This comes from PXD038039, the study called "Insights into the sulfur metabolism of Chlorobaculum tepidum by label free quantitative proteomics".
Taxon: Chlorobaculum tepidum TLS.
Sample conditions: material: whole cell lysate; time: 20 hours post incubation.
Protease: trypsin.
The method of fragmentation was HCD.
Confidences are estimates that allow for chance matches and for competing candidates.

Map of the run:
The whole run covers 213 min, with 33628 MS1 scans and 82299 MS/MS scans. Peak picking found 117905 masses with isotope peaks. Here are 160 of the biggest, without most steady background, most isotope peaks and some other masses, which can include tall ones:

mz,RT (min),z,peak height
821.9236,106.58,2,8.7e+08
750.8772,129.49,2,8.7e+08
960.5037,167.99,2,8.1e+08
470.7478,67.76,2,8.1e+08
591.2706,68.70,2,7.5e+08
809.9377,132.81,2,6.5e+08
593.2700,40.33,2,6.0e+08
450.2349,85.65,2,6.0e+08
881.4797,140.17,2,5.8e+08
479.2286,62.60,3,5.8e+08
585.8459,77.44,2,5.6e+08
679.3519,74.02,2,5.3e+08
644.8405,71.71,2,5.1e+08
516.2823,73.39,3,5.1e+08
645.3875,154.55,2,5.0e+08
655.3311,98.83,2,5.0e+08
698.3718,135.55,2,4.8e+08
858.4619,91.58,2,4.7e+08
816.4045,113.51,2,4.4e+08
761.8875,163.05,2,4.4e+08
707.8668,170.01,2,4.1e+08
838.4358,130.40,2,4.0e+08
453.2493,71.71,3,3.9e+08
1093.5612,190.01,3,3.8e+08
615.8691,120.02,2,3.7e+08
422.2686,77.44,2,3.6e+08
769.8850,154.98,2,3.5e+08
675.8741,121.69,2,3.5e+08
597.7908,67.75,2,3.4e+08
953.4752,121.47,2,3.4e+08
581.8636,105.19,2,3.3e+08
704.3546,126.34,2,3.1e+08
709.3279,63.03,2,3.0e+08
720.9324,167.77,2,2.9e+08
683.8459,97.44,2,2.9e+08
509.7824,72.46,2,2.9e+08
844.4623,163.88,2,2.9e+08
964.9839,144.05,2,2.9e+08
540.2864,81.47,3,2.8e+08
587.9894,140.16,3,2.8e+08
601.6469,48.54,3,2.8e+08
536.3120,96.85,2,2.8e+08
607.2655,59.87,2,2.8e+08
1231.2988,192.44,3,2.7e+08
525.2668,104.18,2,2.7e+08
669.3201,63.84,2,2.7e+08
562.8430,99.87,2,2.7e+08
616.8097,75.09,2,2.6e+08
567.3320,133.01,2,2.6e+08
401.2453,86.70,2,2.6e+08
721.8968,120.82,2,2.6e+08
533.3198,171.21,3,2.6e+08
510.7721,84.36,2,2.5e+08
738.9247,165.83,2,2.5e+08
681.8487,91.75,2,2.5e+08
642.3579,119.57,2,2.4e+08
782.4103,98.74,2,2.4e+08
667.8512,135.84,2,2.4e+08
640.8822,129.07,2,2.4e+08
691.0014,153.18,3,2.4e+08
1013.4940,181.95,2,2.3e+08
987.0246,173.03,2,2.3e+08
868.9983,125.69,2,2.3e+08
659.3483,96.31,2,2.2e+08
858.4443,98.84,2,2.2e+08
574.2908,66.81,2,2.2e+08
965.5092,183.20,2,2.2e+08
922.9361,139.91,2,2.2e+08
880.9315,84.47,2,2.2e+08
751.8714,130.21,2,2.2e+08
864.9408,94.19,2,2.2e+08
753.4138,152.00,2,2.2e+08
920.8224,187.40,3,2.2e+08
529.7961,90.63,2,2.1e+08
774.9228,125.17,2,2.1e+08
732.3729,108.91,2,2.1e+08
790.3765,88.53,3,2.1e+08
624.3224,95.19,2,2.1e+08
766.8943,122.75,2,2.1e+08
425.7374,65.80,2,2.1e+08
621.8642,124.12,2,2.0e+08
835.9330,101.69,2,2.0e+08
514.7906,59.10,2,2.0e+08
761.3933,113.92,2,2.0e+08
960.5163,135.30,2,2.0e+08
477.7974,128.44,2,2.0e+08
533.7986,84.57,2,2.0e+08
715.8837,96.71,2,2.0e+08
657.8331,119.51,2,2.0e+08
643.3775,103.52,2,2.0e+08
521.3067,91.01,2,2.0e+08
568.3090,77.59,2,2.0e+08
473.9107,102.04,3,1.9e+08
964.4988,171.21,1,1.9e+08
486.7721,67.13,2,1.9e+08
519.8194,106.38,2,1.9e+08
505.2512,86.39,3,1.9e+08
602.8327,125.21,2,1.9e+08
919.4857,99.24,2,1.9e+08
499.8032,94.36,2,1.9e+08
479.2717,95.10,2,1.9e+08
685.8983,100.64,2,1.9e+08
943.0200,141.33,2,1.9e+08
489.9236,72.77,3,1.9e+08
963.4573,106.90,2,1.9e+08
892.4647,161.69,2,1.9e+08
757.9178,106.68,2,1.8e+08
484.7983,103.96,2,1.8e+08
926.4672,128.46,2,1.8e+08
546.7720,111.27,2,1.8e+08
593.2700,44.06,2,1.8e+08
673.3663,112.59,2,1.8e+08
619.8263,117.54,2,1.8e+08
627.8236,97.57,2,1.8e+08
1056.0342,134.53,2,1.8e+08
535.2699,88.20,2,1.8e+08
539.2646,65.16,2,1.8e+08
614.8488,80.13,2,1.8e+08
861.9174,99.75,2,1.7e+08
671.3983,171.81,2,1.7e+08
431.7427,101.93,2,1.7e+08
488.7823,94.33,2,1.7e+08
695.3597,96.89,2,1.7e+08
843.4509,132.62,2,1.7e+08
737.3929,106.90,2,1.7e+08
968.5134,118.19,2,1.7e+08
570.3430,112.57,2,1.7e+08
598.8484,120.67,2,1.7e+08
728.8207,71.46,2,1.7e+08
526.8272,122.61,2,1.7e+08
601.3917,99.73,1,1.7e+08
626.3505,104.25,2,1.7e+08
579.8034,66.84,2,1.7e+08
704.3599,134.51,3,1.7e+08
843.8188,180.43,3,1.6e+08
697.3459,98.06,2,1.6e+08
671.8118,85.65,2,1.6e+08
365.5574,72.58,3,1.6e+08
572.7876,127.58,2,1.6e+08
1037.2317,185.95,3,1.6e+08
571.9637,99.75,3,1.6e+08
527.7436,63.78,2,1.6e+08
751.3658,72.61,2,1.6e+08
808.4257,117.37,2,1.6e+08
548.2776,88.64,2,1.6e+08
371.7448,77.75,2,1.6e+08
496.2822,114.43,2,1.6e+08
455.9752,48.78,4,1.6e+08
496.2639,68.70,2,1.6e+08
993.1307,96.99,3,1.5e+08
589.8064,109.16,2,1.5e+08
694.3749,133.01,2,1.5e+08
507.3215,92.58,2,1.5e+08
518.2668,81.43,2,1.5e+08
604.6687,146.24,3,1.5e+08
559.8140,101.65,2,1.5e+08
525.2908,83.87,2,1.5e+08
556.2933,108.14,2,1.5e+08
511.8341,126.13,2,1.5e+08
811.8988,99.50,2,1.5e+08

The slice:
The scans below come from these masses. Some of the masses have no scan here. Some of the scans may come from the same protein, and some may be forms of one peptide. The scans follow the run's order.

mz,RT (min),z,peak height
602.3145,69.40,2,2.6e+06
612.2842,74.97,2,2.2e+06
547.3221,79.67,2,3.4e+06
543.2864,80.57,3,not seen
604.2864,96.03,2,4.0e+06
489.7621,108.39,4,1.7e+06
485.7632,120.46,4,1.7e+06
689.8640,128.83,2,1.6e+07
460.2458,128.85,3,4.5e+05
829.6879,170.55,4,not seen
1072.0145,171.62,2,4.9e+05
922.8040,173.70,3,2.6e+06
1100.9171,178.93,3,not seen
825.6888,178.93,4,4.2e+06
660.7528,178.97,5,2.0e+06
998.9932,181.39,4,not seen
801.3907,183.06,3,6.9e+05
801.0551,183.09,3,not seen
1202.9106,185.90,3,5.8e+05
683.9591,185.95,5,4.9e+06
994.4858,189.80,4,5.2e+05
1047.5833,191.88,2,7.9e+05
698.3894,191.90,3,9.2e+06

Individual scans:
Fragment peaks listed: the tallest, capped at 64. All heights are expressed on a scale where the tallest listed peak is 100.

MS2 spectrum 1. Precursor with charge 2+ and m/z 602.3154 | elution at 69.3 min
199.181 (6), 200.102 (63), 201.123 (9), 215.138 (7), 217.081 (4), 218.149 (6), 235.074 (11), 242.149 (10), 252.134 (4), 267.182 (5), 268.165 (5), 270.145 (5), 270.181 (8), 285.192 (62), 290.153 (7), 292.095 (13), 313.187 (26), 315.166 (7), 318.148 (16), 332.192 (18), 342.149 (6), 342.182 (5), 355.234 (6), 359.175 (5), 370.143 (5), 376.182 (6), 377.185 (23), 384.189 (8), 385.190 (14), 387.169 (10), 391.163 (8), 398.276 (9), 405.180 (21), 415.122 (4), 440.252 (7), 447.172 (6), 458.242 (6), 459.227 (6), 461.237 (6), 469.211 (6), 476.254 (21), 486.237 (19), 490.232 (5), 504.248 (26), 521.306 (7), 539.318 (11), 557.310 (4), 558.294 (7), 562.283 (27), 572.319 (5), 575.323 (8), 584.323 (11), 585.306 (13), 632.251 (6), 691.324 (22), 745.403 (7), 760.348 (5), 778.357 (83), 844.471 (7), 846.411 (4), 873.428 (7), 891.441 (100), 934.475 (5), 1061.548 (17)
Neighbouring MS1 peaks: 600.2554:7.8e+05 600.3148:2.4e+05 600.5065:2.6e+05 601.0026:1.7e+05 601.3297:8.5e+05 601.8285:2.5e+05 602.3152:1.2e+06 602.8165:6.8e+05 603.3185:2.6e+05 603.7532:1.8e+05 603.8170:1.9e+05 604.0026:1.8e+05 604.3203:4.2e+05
Candidate peptides:
1. AAGILSETENAK	99%
Protein: CRISPR-associated protein, CT1972 family (CT1972, Q8KB26)
Peak assignments: 891.441 -> y8, 778.357 -> y7, 200.102 -> b3, 285.192 -> a4, 562.283 -> y5, 313.187 -> b4, 691.324 -> y6, 332.192 -> y3, 1061.548 -> y10, 242.149 -> int. AGI, 201.123 -> y2-NH3, 315.166 -> y3-NH3, 873.428 -> y8-H2O, 355.234 -> int. AGIL, 447.172 -> int. SETE, 218.149 -> y2, 461.237 -> y4, 760.348 -> y7-H2O, 217.081 -> int. SE

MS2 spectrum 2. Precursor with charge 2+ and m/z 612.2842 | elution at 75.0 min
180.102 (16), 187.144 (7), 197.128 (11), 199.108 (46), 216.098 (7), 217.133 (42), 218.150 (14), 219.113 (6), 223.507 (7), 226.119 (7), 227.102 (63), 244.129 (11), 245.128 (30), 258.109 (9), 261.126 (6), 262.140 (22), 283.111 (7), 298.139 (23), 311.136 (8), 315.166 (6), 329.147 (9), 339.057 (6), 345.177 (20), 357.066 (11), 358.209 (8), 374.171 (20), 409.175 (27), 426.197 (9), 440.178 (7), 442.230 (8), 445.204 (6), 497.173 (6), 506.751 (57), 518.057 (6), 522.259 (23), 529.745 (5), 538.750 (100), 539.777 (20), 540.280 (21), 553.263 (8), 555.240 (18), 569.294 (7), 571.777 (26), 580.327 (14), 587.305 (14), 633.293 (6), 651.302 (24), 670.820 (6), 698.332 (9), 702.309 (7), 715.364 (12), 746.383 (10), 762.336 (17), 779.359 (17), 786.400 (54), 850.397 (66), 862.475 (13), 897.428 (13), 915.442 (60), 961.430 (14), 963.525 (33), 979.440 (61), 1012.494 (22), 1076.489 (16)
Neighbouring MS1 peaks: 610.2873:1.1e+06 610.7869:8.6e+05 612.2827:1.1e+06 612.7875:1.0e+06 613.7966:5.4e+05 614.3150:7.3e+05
Candidate peptides:
1. FPEAQELM[Oxidation]DK	99%
Protein: Malonyl CoA-acyl carrier protein transacylase (fabD, Q8KAP1)
Peak assignments: 538.750 -> y9^2, 850.397 -> y7, 227.102 -> int. PE, 979.440 -> y8, 915.442 -> y8-CH4SO, 506.751 -> y9-CH4SO^2, 786.400 -> y7-CH4SO, 199.108 -> int. PE-CO, 217.133 -> a2, 245.128 -> b2, 409.175 -> y3, 651.302 -> y5, 522.259 -> y4, 298.139 -> int. PEA, 262.140 -> y2, 1012.494 -> y9-CH4SO, 345.177 -> y3-CH4SO, 374.171 -> b3, 555.240 -> int. PEAQE, 779.359 -> y6, 762.336 -> y6-NH3, 1076.489 -> y9, 587.305 -> y5-CH4SO, 961.430 -> y8-H2O, 715.364 -> y6-CH4SO, 244.129 -> y2-H2O, 329.147 -> int. EAQ, 426.197 -> int. PEAQ, 258.109 -> int. QE, 311.136 -> int. EAQ-H2O, 442.230 -> int. AQEL, 702.309 -> b6, 261.126 -> int. LM[Oxidation], 633.293 -> y5-H2O, 445.204 -> b4, 529.745 -> y9-H2O^2

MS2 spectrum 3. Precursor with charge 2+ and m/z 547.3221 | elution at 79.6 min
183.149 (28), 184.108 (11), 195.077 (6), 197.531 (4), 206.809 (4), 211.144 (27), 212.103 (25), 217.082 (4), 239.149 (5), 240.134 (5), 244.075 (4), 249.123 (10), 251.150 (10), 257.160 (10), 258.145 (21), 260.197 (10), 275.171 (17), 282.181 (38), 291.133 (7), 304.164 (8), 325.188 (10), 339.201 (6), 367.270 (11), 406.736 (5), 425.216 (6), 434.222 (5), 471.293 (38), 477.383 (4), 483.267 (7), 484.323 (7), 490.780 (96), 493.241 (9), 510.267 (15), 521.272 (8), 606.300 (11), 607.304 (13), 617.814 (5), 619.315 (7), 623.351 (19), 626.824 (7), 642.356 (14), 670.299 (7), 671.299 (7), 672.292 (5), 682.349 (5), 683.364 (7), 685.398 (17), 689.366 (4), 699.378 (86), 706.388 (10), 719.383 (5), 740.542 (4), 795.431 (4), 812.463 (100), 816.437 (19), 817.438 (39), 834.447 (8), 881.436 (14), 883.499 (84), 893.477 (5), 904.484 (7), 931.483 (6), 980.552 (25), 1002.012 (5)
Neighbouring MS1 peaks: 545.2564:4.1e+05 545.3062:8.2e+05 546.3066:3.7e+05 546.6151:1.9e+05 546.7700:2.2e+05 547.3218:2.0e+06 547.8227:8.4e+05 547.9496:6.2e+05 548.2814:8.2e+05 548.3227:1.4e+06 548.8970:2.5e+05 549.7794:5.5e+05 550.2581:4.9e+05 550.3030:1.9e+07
Candidate peptides:
1. IPALGGNPVQK	99%
Protein: CRISPR-associated protein, CT1972 family (CT1972, Q8KB26)
Peak assignments: 812.463 -> y8, 490.780 -> y10^2, 699.378 -> y7, 883.499 -> y9, 471.293 -> y4, 282.181 -> b3, 183.149 -> a2, 211.144 -> b2, 212.103 -> int. NP, 980.552 -> y10, 258.145 -> y2-NH3, 623.351 -> b7, 275.171 -> y2, 510.267 -> int. PALGGN, 642.356 -> y6, 184.108 -> int. NP-CO, 325.188 -> int. PVQ, 257.160 -> y2-H2O, 339.201 -> int. PALG, 682.349 -> y7-NH3, 406.736 -> y8^2, 795.431 -> y8-NH3

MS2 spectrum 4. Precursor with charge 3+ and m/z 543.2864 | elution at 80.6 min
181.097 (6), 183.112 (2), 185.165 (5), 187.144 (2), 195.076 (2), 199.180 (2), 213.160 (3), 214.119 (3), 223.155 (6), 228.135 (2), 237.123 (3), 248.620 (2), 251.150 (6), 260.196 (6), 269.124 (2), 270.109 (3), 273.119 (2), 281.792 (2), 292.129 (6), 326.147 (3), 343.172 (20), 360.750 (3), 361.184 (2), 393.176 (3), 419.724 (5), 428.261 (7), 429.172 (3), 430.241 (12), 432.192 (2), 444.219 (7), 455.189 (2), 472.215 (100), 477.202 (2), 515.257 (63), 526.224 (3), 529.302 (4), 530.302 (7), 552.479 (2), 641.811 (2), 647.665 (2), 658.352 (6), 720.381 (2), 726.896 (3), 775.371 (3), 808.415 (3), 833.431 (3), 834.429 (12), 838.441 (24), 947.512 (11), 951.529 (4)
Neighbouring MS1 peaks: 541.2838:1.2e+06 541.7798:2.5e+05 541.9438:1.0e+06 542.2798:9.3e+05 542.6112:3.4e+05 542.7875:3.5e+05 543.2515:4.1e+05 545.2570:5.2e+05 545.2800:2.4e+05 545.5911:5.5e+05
Candidate peptides:
1. FFGEISILEIM[Oxidation]ANK	35%
2. anything else	65%
Protein: CRISPR-associated protein, CT1972 family (CT1972, Q8KB26), if the peptide is right
Peak assignments: 834.429 -> y7, 947.512 -> y8, 658.352 -> y12-H2O^2, 361.184 -> y6^2

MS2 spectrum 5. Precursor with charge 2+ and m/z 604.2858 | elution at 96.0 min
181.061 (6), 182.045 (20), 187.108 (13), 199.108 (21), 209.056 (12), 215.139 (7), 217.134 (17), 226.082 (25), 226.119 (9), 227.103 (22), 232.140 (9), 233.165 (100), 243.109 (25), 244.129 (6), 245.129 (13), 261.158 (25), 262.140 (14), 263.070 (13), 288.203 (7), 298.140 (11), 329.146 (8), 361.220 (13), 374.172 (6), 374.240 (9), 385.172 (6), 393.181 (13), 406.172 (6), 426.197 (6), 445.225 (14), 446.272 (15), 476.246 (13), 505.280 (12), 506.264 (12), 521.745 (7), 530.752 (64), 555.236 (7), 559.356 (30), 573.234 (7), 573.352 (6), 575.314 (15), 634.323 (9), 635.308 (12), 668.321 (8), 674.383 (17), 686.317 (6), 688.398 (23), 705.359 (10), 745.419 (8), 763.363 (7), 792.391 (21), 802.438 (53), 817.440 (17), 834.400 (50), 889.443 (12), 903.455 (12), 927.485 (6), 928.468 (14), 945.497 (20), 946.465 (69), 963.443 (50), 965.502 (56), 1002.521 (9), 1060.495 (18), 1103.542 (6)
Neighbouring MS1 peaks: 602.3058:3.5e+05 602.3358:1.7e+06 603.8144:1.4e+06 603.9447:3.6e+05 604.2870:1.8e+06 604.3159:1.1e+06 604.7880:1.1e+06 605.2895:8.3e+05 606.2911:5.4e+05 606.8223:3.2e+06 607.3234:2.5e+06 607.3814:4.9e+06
Compared with scan 2, the neutral mass is about 16.00 Da lighter. The peaks in common include scan 2's b2, b3 and y2. Moved by the same mass: scan 2's y3 to 393.181, y4 to 506.264, y5 to 635.308, y6 to 763.363, y7 to 834.400.
Candidate peptides:
1. FPEAQELMDK	99%
Protein: Malonyl CoA-acyl carrier protein transacylase (fabD, Q8KAP1)
Peak assignments: 530.752 -> y9^2, 963.443 -> y8, 834.400 -> y7, 1060.495 -> y9, 217.134 -> a2, 262.140 -> y2, 393.181 -> y3, 245.129 -> b2, 506.264 -> y4, 635.308 -> y5, 298.140 -> int. PEA, 668.321 -> int. PEAQEL, 329.146 -> int. EAQ, 763.363 -> y6, 521.745 -> y9-H2O^2, 244.129 -> y2-H2O, 374.172 -> b3, 426.197 -> int. PEAQ
Another precursor seems to contribute: FIGPSAEMINK (2+), giving 261.158 -> b2, 374.240 -> y3, 505.280 -> y4, 634.323 -> y5, 705.359 -> y6, 792.391 -> y7, 889.443 -> y8, 946.465 -> b9

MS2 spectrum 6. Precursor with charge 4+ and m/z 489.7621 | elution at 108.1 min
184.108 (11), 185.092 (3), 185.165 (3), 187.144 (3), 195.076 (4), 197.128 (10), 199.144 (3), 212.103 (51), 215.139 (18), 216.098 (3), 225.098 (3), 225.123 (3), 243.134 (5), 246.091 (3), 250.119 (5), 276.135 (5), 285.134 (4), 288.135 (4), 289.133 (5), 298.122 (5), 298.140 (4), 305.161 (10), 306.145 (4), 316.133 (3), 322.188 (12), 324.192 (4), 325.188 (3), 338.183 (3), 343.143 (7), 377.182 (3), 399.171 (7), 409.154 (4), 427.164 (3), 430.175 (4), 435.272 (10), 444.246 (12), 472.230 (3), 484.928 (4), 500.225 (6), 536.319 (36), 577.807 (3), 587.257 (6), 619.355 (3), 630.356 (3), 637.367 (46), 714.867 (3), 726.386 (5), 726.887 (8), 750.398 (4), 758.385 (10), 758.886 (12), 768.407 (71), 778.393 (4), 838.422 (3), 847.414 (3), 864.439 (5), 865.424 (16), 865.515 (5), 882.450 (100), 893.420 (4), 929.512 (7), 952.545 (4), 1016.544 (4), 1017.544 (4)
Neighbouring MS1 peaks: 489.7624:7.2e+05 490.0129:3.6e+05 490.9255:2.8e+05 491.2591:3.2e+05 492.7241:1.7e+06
Candidate peptides:
1. ELVVSGAFHSPLM[Oxidation]KPAEK	90%
Protein: Malonyl CoA-acyl carrier protein transacylase (fabD, Q8KAP1)
Peak assignments: 215.139 -> a2, 758.886 -> y14^2 isotope, 444.246 -> y4, 758.385 -> y14^2, 726.887 -> y14-CH4SO^2 isotope, 929.512 -> y8, 243.134 -> b2, 865.515 -> y8-CH4SO, 726.386 -> y14-CH4SO^2, 324.192 -> b3-H2O, 952.545 -> y9-CH4SO, 1017.544 -> y9 isotope, 1016.544 -> y9, 714.867 -> y13^2, 225.123 -> b2-H2O

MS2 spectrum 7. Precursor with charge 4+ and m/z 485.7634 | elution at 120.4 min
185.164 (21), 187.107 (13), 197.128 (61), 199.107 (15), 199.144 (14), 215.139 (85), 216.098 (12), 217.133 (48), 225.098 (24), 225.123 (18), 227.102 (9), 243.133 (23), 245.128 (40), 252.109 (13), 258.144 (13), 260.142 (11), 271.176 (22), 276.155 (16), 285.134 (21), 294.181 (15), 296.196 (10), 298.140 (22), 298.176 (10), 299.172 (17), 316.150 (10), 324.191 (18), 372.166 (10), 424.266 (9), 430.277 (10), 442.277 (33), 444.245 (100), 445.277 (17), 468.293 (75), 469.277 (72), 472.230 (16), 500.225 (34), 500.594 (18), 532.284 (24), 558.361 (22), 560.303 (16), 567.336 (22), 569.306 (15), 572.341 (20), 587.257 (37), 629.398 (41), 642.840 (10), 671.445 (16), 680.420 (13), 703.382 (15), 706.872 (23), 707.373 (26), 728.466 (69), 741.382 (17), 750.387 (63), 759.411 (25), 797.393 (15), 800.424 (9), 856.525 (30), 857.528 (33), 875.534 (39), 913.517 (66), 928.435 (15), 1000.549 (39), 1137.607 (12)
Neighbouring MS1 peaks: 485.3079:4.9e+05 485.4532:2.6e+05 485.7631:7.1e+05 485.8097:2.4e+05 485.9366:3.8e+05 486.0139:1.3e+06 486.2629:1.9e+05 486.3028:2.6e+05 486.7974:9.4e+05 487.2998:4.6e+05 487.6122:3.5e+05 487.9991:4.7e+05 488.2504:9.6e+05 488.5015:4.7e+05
Against scan 6, the neutral mass is about 15.99 Da lighter. Shared peaks include scan 6's b2 and y4. Moved by the same mass, divided by the ion's charge: scan 6's y8 to 913.517, y9 to 1000.549, y13^2 to 706.872, y14^2 to 750.387.
Candidate peptides:
1. ELVVSGAFHSPLMKPAEK	99%
Protein: Malonyl CoA-acyl carrier protein transacylase (fabD, Q8KAP1)
Peak assignments: 444.245 -> y4, 215.139 -> a2, 913.517 -> y8, 750.387 -> y14^2, 1000.549 -> y9, 707.373 -> y13^2 isotope, 243.133 -> b2, 706.872 -> y13^2, 567.336 -> int. PLMKP, 298.140 -> int. PAE, 572.341 -> y5, 500.594 -> y14^3, 225.123 -> b2-H2O, 324.191 -> b3-H2O, 741.382 -> y14-H2O^2, 560.303 -> y10-H2O^2, 276.155 -> y2, 569.306 -> y10^2, 703.382 -> y6, 258.144 -> y2-H2O, 216.098 -> int. SGA, 1137.607 -> y10, 642.840 -> y11^2, 372.166 -> int. FHS, 298.176 -> int. SPL
Another precursor seems to contribute: IGQLLNALK (2+), giving 299.172 -> b3, 445.277 -> y4, 558.361 -> y5, 671.445 -> y6, 856.525 -> y8

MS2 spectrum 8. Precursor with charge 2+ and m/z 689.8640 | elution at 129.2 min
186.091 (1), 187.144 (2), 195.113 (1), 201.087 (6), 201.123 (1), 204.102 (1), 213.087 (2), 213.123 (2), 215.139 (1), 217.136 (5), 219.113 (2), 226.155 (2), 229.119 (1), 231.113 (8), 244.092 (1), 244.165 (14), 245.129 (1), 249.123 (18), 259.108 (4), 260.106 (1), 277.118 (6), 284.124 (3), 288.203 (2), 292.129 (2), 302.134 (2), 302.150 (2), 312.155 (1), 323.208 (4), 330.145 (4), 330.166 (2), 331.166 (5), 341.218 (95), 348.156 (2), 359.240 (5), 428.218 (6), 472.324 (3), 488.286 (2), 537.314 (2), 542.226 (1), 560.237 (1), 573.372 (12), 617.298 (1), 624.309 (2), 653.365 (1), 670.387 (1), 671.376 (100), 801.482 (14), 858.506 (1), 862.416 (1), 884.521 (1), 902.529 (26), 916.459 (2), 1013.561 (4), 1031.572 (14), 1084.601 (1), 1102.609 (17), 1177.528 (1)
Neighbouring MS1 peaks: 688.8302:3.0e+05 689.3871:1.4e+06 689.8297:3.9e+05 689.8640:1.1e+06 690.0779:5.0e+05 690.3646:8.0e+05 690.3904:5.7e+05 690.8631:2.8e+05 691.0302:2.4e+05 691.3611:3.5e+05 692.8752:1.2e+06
Candidate peptides:
1. EFAETLDTIAIR	99%
Protein: Malonyl CoA-acyl carrier protein transacylase (fabD, Q8KAP1)
Peak assignments: 671.376 -> y6-NH3, 902.529 -> y8, 249.123 -> a2, 1102.609 -> y10, 801.482 -> y7, 1031.572 -> y9, 573.372 -> y5, 277.118 -> b2, 201.087 -> int. AE, 359.240 -> y3, 330.145 -> b3-H2O, 259.108 -> b2-H2O, 1013.561 -> y9-H2O, 284.124 -> int. AET-H2O, 472.324 -> y4, 302.134 -> int. AET, 187.144 -> int. TL-CO, 348.156 -> b3, 330.166 -> int. TLD, 219.113 -> int. FA, 288.203 -> y2, 215.139 -> int. TL, 560.237 -> b5-H2O, 1084.601 -> y10-H2O, 884.521 -> y8-H2O, 312.155 -> int. TLD-H2O, 670.387 -> y6-H2O, 229.119 -> int. LD, 201.123 -> int. LD-CO

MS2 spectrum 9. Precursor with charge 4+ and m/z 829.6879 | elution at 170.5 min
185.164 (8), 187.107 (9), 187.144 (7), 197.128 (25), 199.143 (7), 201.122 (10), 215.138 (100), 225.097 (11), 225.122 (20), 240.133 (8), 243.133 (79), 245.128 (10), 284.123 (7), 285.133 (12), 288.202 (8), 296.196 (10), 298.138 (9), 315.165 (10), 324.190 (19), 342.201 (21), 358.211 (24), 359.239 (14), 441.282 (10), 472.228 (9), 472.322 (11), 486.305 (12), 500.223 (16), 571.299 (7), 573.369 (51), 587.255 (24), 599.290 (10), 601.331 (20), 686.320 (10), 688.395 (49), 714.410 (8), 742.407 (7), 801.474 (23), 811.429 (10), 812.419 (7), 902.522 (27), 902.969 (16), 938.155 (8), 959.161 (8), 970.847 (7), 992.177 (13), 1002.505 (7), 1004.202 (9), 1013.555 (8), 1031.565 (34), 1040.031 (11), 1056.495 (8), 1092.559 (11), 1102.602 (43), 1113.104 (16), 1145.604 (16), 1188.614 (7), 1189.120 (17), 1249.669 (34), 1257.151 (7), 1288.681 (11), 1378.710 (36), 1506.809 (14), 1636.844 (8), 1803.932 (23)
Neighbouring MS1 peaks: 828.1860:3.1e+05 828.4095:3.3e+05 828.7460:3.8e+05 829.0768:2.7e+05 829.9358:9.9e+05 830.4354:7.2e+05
Relative to scan 7, this peptide measures about 1375.70 Da heavier. Recurring here: that scan's b2. Shifted by that mass, divided by the ion's charge: that scan's y10^2 to 1257.151 (y22^2 here), y14^3 to 959.161 (y26^3 here).
Candidate peptides:
1. ELVVSGAFHSPLM[Oxidation]KPAEKEFAETLDTIAIR	99%
Protein: Malonyl CoA-acyl carrier protein transacylase (fabD, Q8KAP1)
Peak assignments: 215.138 -> a2, 243.133 -> b2, 573.369 -> y5, 688.395 -> y6, 1102.602 -> y10, 1378.710 -> y12, 1249.669 -> y11, 1031.565 -> y9, 902.522 -> y8, 1803.932 -> y16, 801.474 -> y7, 342.201 -> b3, 225.122 -> b2-H2O, 324.190 -> b3-H2O, 1189.120 -> y21^2 isotope, 1506.809 -> y13, 359.239 -> y3, 992.177 -> y27^3, 285.133 -> int. FH, 1040.031 -> y18^2, 472.322 -> y4, 225.097 -> int. HS, 315.165 -> int. VSGA, 298.138 -> int. PAE, 187.107 -> int. VS, 1013.555 -> y9-H2O, 959.161 -> y26^3, 288.202 -> y2, 1257.151 -> y22^2, 199.143 -> int. VV, 1188.614 -> y21^2

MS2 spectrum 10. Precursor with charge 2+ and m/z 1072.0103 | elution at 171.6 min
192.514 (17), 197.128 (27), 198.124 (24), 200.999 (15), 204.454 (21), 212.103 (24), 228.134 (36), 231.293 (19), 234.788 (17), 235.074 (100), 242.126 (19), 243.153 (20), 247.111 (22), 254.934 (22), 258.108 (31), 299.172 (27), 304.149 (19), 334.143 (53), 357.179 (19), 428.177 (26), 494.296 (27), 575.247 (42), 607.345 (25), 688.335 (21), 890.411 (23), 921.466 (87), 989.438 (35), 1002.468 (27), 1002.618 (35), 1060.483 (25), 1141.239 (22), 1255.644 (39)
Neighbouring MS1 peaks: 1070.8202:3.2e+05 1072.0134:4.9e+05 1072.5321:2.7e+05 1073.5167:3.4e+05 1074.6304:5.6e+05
Candidate peptides:
1. SM[Oxidation]VFFNFGYLPNSEFISK	60%
2. anything else	40%
Protein: Epoxide hydrolase, putative (CT0717, Q8KEH2), if the peptide is right
Peak assignments: 235.074 -> b2, 921.466 -> y8, 334.143 -> b3, 575.247 -> int. PNSEF, 494.296 -> y4, 428.177 -> int. PNSE

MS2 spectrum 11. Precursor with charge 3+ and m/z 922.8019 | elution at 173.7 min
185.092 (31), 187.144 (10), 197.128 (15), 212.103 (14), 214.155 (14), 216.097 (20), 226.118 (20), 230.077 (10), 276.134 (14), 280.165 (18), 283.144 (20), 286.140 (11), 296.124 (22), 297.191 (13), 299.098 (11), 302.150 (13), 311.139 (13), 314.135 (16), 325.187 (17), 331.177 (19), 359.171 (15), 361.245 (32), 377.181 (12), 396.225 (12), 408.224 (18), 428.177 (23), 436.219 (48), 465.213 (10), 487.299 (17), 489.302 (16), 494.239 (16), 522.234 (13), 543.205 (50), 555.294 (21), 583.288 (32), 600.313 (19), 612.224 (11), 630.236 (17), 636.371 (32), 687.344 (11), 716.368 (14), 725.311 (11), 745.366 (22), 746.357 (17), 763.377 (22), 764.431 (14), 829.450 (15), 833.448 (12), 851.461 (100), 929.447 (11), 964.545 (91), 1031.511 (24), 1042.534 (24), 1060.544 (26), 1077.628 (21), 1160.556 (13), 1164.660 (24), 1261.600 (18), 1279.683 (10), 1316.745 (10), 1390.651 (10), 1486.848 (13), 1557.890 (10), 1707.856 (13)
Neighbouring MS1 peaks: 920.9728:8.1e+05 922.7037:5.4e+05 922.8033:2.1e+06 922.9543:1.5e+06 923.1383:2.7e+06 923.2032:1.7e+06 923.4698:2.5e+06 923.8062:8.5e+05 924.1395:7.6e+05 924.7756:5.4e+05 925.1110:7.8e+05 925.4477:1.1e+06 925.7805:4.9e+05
Candidate peptides:
1. QIGPGFYPSLPSENDSILSQFQTLK	99%
Protein: CRISPR-associated protein, CT1972 family (CT1972, Q8KB26)
Peak assignments: 851.461 -> y7, 964.545 -> y8, 543.205 -> int. PSEND, 436.219 -> b5-NH3, 636.371 -> y5, 583.288 -> b6-NH3, 361.245 -> y3, 185.092 -> int. PS, 1060.544 -> b10, 1164.660 -> y10, 1042.534 -> b10-H2O, 428.177 -> int. PSEN, 763.377 -> b7, 745.366 -> b7-H2O, 296.124 -> int. PSE-H2O, 1077.628 -> y9, 216.097 -> int. SQ, 283.144 -> int. FY-CO, 600.313 -> b6, 630.236 -> int. PSENDS, 325.187 -> int. IGPG, 489.302 -> y4, 314.135 -> int. PSE, 359.171 -> int. GPGF, 212.103 -> int. GPG, 764.431 -> y6, 276.134 -> int. QF, 214.155 -> a2, 302.150 -> int. PGF, 311.139 -> int. FY, 396.225 -> b4, 833.448 -> y7-H2O, 377.181 -> int. FQT, 929.447 -> b9-H2O, 465.213 -> int. PGFY, 1279.683 -> y11, 230.077 -> int. ND

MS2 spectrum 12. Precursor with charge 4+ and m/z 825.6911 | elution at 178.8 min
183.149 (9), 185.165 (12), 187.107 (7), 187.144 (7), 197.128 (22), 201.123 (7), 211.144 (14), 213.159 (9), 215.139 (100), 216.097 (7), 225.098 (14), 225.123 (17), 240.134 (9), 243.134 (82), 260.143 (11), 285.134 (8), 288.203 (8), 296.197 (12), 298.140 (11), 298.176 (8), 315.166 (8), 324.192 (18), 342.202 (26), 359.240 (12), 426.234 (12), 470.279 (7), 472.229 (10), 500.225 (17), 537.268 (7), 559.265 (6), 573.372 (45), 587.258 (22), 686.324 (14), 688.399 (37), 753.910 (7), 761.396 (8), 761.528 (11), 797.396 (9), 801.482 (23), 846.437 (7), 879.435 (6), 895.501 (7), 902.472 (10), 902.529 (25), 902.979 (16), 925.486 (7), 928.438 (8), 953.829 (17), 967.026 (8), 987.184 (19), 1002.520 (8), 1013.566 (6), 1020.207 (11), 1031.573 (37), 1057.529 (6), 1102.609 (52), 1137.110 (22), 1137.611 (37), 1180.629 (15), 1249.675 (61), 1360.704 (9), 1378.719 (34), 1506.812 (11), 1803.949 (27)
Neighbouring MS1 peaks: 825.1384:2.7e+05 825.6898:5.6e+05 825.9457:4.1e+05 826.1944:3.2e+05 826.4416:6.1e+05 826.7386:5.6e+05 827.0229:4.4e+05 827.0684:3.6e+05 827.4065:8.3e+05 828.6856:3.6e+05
Against scan 9, the neutral mass is about 15.99 Da lighter. The peaks in common include scan 9's y7, y8, y9, y10, y11, y12, y13 and y16. Shifted by that mass, divided by the ion's charge: scan 9's y21^2 to 1180.629, y26^3 to 953.829.
Candidate peptides:
1. ELVVSGAFHSPLMKPAEKEFAETLDTIAIR	99%
Protein: Malonyl CoA-acyl carrier protein transacylase (fabD, Q8KAP1)
Peak assignments: 215.139 -> a2, 243.134 -> b2, 1249.675 -> y11, 1102.609 -> y10, 573.372 -> y5, 1031.573 -> y9, 688.399 -> y6, 1137.611 -> y20^2 isotope, 1378.719 -> y12, 1803.949 -> y16, 342.202 -> b3, 902.529 -> y8, 801.482 -> y7, 1137.110 -> y20^2, 324.192 -> b3-H2O, 953.829 -> y26^3, 225.123 -> b2-H2O, 902.979 -> y16^2 isotope, 1180.629 -> y21^2, 225.098 -> int. HS, 211.144 -> int. PL, 359.240 -> y3, 426.234 -> int. KPAE, 185.165 -> int. LV-CO, 298.140 -> int. PAE, 1506.812 -> y13, 260.143 -> int. MK, 902.472 -> y16^2, 1360.704 -> y12-H2O, 213.159 -> int. LV, 183.149 -> int. PL-CO, 315.166 -> int. VSGA, 298.176 -> int. SPL, 288.203 -> y2, 285.134 -> int. FH, 753.910 -> y13^2, 470.279 -> int. PLMK, 187.107 -> int. VS, 216.097 -> int. SGA, 1013.566 -> y9-H2O

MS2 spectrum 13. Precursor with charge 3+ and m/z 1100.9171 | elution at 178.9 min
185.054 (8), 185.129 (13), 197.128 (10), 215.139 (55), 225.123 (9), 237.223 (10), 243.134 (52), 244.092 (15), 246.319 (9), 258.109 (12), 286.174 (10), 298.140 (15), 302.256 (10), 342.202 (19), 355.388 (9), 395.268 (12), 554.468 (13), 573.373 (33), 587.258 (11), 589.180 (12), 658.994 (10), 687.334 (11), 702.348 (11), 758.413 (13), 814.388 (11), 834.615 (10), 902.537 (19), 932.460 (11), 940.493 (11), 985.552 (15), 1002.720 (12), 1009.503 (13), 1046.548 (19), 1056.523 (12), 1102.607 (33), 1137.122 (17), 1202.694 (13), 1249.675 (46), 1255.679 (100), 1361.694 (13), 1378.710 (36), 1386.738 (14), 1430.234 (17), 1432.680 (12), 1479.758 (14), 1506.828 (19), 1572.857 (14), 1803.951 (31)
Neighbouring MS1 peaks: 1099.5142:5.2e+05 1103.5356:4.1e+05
Candidate peptides:
1. ELVVSGAFHSPLMKPAEKEFAETLDTIAIR isolated at M+1	90%
Protein: Malonyl CoA-acyl carrier protein transacylase (fabD, Q8KAP1)
Peak assignments: 215.139 -> a2, 243.134 -> b2, 1249.675 -> y11, 1378.710 -> y12, 1102.607 -> y10, 573.373 -> y5, 1803.951 -> y16, 342.202 -> b3, 902.537 -> y8, 1506.828 -> y13, 1430.234 -> y26^2, 1137.122 -> y20^2, 298.140 -> int. PAE, 1386.738 -> y25^2, 1479.758 -> y27^2, 185.129 -> int. IA, 1361.694 -> y12-NH3, 1009.503 -> b10-H2O, 702.348 -> int. PAEKEF, 940.493 -> b9, 286.174 -> int. VVS, 225.123 -> b2-H2O

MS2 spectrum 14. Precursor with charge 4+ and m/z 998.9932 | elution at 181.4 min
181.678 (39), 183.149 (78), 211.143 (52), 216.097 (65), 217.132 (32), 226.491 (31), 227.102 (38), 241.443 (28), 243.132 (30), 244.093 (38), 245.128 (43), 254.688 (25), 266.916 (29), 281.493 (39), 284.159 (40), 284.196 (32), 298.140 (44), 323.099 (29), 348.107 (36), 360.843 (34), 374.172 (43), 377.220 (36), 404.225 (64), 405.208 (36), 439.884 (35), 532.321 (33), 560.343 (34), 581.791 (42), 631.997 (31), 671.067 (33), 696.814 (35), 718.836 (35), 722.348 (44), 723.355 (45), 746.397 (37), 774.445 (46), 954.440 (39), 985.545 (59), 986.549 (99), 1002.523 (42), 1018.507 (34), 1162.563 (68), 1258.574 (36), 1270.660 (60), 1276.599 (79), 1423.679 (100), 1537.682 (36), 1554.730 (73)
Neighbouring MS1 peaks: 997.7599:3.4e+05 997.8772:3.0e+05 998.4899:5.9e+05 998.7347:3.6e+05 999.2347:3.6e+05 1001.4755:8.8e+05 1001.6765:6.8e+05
Candidate peptides:
1. FPEAQELM[Oxidation]DKADSILGFSITNIMFNGSEDELKQTR isolated at M+2	80%
2. FPEAQELMDKADSILGFSITNIM[Oxidation]FNGSEDELKQTR isolated at M+2	5%
3. anything else	15%
Protein: Malonyl CoA-acyl carrier protein transacylase (fabD, Q8KAP1)
Peak assignments (first sequence): 1423.679 -> y12, 1276.599 -> b11, 1554.730 -> y13, 1162.563 -> y10, 404.225 -> y3, 774.445 -> y6, 298.140 -> int. PEA, 374.172 -> b3, 245.128 -> b2, 581.791 -> y10^2, 1258.574 -> b11-H2O, 1537.682 -> y13-NH3, 1018.507 -> y8, 532.321 -> y4, 217.132 -> a2, 284.196 -> int. ILG

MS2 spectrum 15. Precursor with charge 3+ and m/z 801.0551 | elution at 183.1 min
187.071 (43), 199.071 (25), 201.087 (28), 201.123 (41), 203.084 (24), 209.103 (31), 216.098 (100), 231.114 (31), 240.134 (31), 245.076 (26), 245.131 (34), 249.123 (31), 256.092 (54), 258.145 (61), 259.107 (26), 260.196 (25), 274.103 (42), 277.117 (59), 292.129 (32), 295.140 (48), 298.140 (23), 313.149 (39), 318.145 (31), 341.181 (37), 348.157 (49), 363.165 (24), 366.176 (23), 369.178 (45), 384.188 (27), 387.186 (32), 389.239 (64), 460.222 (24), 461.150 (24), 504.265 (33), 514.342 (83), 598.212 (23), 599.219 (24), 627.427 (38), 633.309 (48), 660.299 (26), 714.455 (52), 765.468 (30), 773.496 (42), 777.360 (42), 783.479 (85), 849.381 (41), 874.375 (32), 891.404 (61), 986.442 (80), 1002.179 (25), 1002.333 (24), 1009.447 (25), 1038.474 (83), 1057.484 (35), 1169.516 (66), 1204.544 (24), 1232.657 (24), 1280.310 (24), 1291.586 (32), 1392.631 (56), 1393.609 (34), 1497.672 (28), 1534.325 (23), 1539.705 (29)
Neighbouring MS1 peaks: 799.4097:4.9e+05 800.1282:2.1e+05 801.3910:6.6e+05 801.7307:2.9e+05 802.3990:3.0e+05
Candidate peptides:
1. ADSILGFSITNIMFNGSEDELK	99%
Protein: Malonyl CoA-acyl carrier protein transacylase (fabD, Q8KAP1)
Peak assignments: 1038.474 -> y9, 1169.516 -> y10, 389.239 -> y3, 891.404 -> y8, 256.092 -> b3-H2O, 633.309 -> y5, 369.178 -> b4-H2O, 187.071 -> b2, 777.360 -> y7, 274.103 -> b3, 504.265 -> y4, 292.129 -> int. GFS, 387.186 -> b4, 874.375 -> y8-NH3, 260.196 -> y2, 460.222 -> int. TNIM, 1232.657 -> b12, 461.150 -> int. SEDE

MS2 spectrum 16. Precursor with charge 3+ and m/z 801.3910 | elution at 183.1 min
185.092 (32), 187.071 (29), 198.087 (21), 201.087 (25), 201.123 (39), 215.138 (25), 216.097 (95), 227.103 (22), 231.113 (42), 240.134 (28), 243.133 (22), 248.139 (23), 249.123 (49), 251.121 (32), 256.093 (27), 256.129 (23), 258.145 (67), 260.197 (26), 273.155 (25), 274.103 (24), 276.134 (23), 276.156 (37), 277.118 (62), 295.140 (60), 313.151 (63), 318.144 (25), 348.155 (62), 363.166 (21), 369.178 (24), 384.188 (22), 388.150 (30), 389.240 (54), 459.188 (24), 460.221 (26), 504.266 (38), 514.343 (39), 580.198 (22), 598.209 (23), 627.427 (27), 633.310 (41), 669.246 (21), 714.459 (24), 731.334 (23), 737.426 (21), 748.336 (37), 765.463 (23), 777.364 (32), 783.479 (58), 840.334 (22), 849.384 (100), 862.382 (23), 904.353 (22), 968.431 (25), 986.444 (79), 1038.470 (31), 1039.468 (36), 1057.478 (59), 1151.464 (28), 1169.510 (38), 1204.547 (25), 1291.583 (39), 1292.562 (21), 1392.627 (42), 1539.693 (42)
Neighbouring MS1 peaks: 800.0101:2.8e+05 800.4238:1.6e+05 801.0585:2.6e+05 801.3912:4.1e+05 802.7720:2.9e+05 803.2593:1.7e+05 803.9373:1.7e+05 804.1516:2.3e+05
Candidate peptides:
1. ADSILGFSITNIMFNGSEDELK isolated at M+1	90%
Protein: Malonyl CoA-acyl carrier protein transacylase (fabD, Q8KAP1)
Peak assignments: 389.240 -> y3, 633.310 -> y5, 1169.510 -> y10, 504.266 -> y4, 1039.468 -> y9 isotope, 777.364 -> y7, 1038.470 -> y9, 187.071 -> b2, 256.093 -> b3-H2O, 260.197 -> y2, 369.178 -> b4-H2O, 274.103 -> b3

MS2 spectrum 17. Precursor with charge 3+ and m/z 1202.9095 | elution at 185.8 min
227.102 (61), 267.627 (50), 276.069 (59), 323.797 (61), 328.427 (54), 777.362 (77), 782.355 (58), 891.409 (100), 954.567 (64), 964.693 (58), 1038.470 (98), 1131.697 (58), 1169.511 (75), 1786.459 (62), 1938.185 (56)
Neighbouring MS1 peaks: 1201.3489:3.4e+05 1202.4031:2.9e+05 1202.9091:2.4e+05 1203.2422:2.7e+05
Candidate peptides:
1. FPEAQELM[Oxidation]DKADSILGFSITNIMFNGSEDELK isolated at M+1	55%
2. anything else	45%
Protein: Malonyl CoA-acyl carrier protein transacylase (fabD, Q8KAP1), if the peptide is right
Peak assignments: 891.409 -> y8, 1038.470 -> y9, 777.362 -> y7, 1169.511 -> y10

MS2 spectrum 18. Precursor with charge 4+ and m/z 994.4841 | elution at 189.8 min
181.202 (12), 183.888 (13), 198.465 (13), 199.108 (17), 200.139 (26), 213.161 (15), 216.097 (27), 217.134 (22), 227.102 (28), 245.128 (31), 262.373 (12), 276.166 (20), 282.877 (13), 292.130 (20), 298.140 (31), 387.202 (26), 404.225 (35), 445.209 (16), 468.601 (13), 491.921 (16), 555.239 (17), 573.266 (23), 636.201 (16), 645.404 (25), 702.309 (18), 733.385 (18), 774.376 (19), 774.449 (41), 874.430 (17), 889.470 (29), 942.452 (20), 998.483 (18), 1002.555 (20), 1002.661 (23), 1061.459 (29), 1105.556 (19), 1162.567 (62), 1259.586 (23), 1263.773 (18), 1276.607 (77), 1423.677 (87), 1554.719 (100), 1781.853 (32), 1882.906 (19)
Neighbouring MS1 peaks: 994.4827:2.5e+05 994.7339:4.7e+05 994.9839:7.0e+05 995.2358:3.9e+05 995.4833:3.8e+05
Relative to scan 2, this peptide measures about 2751.35 Da heavier. Recurring here: that scan's b2, b4 and b6.
Candidate peptides:
1. FPEAQELMDKADSILGFSITNIMFNGSEDELKQTR	99%
Protein: Malonyl CoA-acyl carrier protein transacylase (fabD, Q8KAP1)
Peak assignments: 1554.719 -> y13, 1423.677 -> y12, 1276.607 -> y11, 1162.567 -> y10, 774.449 -> y6, 404.225 -> y3, 1781.853 -> y15, 298.140 -> int. PEA, 245.128 -> b2, 889.470 -> y7, 1061.459 -> b9, 227.102 -> int. PE, 216.097 -> int. TN, 387.202 -> y3-NH3, 200.139 -> int. KA, 645.404 -> y5, 1259.586 -> y11-NH3, 573.266 -> b5, 217.134 -> a2, 292.130 -> int. GFS, 276.166 -> y2, 1105.556 -> y9, 1882.906 -> y16, 702.309 -> b6, 998.483 -> y17^2, 555.239 -> int. PEAQE, 199.108 -> int. PE-CO, 445.209 -> b4

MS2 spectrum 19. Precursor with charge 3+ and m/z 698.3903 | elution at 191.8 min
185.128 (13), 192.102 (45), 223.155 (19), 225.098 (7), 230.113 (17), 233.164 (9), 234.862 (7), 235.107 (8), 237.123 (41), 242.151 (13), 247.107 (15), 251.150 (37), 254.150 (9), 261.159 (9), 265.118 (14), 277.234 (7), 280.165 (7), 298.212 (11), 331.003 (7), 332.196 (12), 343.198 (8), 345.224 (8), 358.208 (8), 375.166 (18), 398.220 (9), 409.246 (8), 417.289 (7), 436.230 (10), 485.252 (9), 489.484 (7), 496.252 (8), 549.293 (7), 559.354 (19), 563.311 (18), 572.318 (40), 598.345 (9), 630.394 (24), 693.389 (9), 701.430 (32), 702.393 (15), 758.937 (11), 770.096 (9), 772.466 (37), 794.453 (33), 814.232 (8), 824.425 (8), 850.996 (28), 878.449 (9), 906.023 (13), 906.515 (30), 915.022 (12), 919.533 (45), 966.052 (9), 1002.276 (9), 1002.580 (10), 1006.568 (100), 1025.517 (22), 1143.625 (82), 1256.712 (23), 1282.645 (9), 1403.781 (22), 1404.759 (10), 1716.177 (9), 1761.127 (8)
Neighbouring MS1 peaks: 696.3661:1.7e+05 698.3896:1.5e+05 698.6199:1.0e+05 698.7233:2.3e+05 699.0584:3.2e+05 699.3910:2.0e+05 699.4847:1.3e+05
Candidate peptides:
1. YTQLAIFLHSFAAATLLGR	99%
Protein: Malonyl CoA-acyl carrier protein transacylase (fabD, Q8KAP1)
Peak assignments: 1006.568 -> y10, 1143.625 -> y11, 919.533 -> y9, 237.123 -> a2, 572.318 -> y11^2, 251.150 -> int. LH, 772.466 -> y8, 794.453 -> y15^2, 701.430 -> y7, 906.515 -> y17-NH3^2, 850.996 -> y16^2, 630.394 -> y6, 1256.712 -> y12, 1403.781 -> y13, 559.354 -> y5, 223.155 -> int. LH-CO, 375.166 -> b3-H2O, 563.311 -> y11-H2O^2, 230.113 -> int. TQ, 247.107 -> b2-H2O, 702.393 -> y13^2, 265.118 -> b2, 906.023 -> y17-H2O^2, 185.128 -> int. LA, 242.151 -> int. QL, 915.022 -> y17^2, 332.196 -> int. AIF, 298.212 -> int. LAI, 758.937 -> y14^2, 693.389 -> y13-H2O^2, 398.220 -> int. FLH, 485.252 -> int. FLHS, 233.164 -> int. IF-CO, 261.159 -> int. IF, 235.107 -> int. SF, 345.224 -> y3, 343.198 -> int. TQL, 225.098 -> int. HS

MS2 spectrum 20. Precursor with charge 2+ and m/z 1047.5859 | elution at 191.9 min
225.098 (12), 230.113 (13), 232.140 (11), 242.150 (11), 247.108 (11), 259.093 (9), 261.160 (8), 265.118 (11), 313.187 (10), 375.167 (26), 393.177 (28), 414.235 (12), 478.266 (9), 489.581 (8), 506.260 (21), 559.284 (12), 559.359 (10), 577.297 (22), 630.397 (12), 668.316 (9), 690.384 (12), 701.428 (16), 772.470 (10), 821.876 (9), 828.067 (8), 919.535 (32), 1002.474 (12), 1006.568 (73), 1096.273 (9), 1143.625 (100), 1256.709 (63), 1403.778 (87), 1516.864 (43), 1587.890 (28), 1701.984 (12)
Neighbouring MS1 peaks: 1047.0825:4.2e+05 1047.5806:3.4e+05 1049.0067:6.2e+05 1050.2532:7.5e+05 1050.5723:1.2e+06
Candidate peptides:
1. YTQLAIFLHSFAAATLLGR isolated at M+1	99%
Protein: Malonyl CoA-acyl carrier protein transacylase (fabD, Q8KAP1)
Peak assignments: 1143.625 -> y11, 1403.778 -> y13, 1006.568 -> y10, 1256.709 -> y12, 1516.864 -> y14, 919.535 -> y9, 1587.890 -> y15, 393.177 -> b3, 375.167 -> b3-H2O, 577.297 -> b5, 506.260 -> b4, 701.428 -> y7, 230.113 -> int. TQ, 559.284 -> b5-H2O, 225.098 -> int. HS, 630.397 -> y6, 414.235 -> int. TQLA, 690.384 -> b6, 247.108 -> b2-H2O, 242.150 -> int. QL, 265.118 -> b2, 232.140 -> y2, 559.359 -> y5, 772.470 -> y8, 313.187 -> int. QLA, 478.266 -> a4, 261.160 -> int. IF

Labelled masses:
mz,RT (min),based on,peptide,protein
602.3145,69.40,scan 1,AAGILSETENAK,"CRISPR-associated protein, CT1972 family (Q8KB26)"
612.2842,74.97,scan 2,FPEAQELM[Oxidation]DK,fabD
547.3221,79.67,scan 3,IPALGGNPVQK,"CRISPR-associated protein, CT1972 family (Q8KB26)"
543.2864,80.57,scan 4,FFGEISILEIM[Oxidation]ANK (only a guess),"CRISPR-associated protein, CT1972 family (Q8KB26), if the peptide is right"
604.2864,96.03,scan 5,FPEAQELMDK,fabD
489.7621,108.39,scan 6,ELVVSGAFHSPLM[Oxidation]KPAEK,fabD
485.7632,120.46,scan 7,ELVVSGAFHSPLMKPAEK,fabD
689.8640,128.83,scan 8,EFAETLDTIAIR,fabD
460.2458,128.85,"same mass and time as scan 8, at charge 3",EFAETLDTIAIR,fabD
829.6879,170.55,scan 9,ELVVSGAFHSPLM[Oxidation]KPAEKEFAETLDTIAIR,fabD
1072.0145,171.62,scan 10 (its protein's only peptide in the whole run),SM[Oxidation]VFFNFGYLPNSEFISK (uncertain),"Epoxide hydrolase, putative (Q8KEH2), if the peptide is right (rests on one peptide)"
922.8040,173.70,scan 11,QIGPGFYPSLPSENDSILSQFQTLK,"CRISPR-associated protein, CT1972 family (Q8KB26)"
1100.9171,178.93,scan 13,ELVVSGAFHSPLMKPAEKEFAETLDTIAIR isolated at M+1,fabD
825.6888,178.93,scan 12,ELVVSGAFHSPLMKPAEKEFAETLDTIAIR,fabD
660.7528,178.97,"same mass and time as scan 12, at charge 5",ELVVSGAFHSPLMKPAEKEFAETLDTIAIR,fabD
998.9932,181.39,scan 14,FPEAQELM[Oxidation]DKADSILGFSITNIMFNGSEDELKQTR isolated at M+2 (site uncertain),fabD
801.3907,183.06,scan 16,ADSILGFSITNIMFNGSEDELK isolated at M+1,fabD
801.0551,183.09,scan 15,ADSILGFSITNIMFNGSEDELK,fabD
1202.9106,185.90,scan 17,FPEAQELM[Oxidation]DKADSILGFSITNIMFNGSEDELK isolated at M+1 (uncertain),"fabD, if the peptide is right"
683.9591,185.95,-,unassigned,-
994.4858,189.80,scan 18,FPEAQELMDKADSILGFSITNIMFNGSEDELKQTR,fabD
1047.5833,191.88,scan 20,YTQLAIFLHSFAAATLLGR isolated at M+1,fabD
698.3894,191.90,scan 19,YTQLAIFLHSFAAATLLGR,fabD

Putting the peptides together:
- Scans 1, 3 and 11: 3 peptides of CRISPR-associated protein, CT1972 family (CT1972, Q8KB26). These scans cover residues 32-42 and 111-147 of its 530 residues. Scan 4 may belong here too.
- Scans 2, 5, 6, 7, 8, 9, 12, 13, 14, 15, 16, 18, 19 and 20: 7 peptides of Malonyl CoA-acyl carrier protein transacylase (fabD, Q8KAP1). These scans cover residues 24-77 and 188-217 of its 305 residues. Scan 17 may belong here too.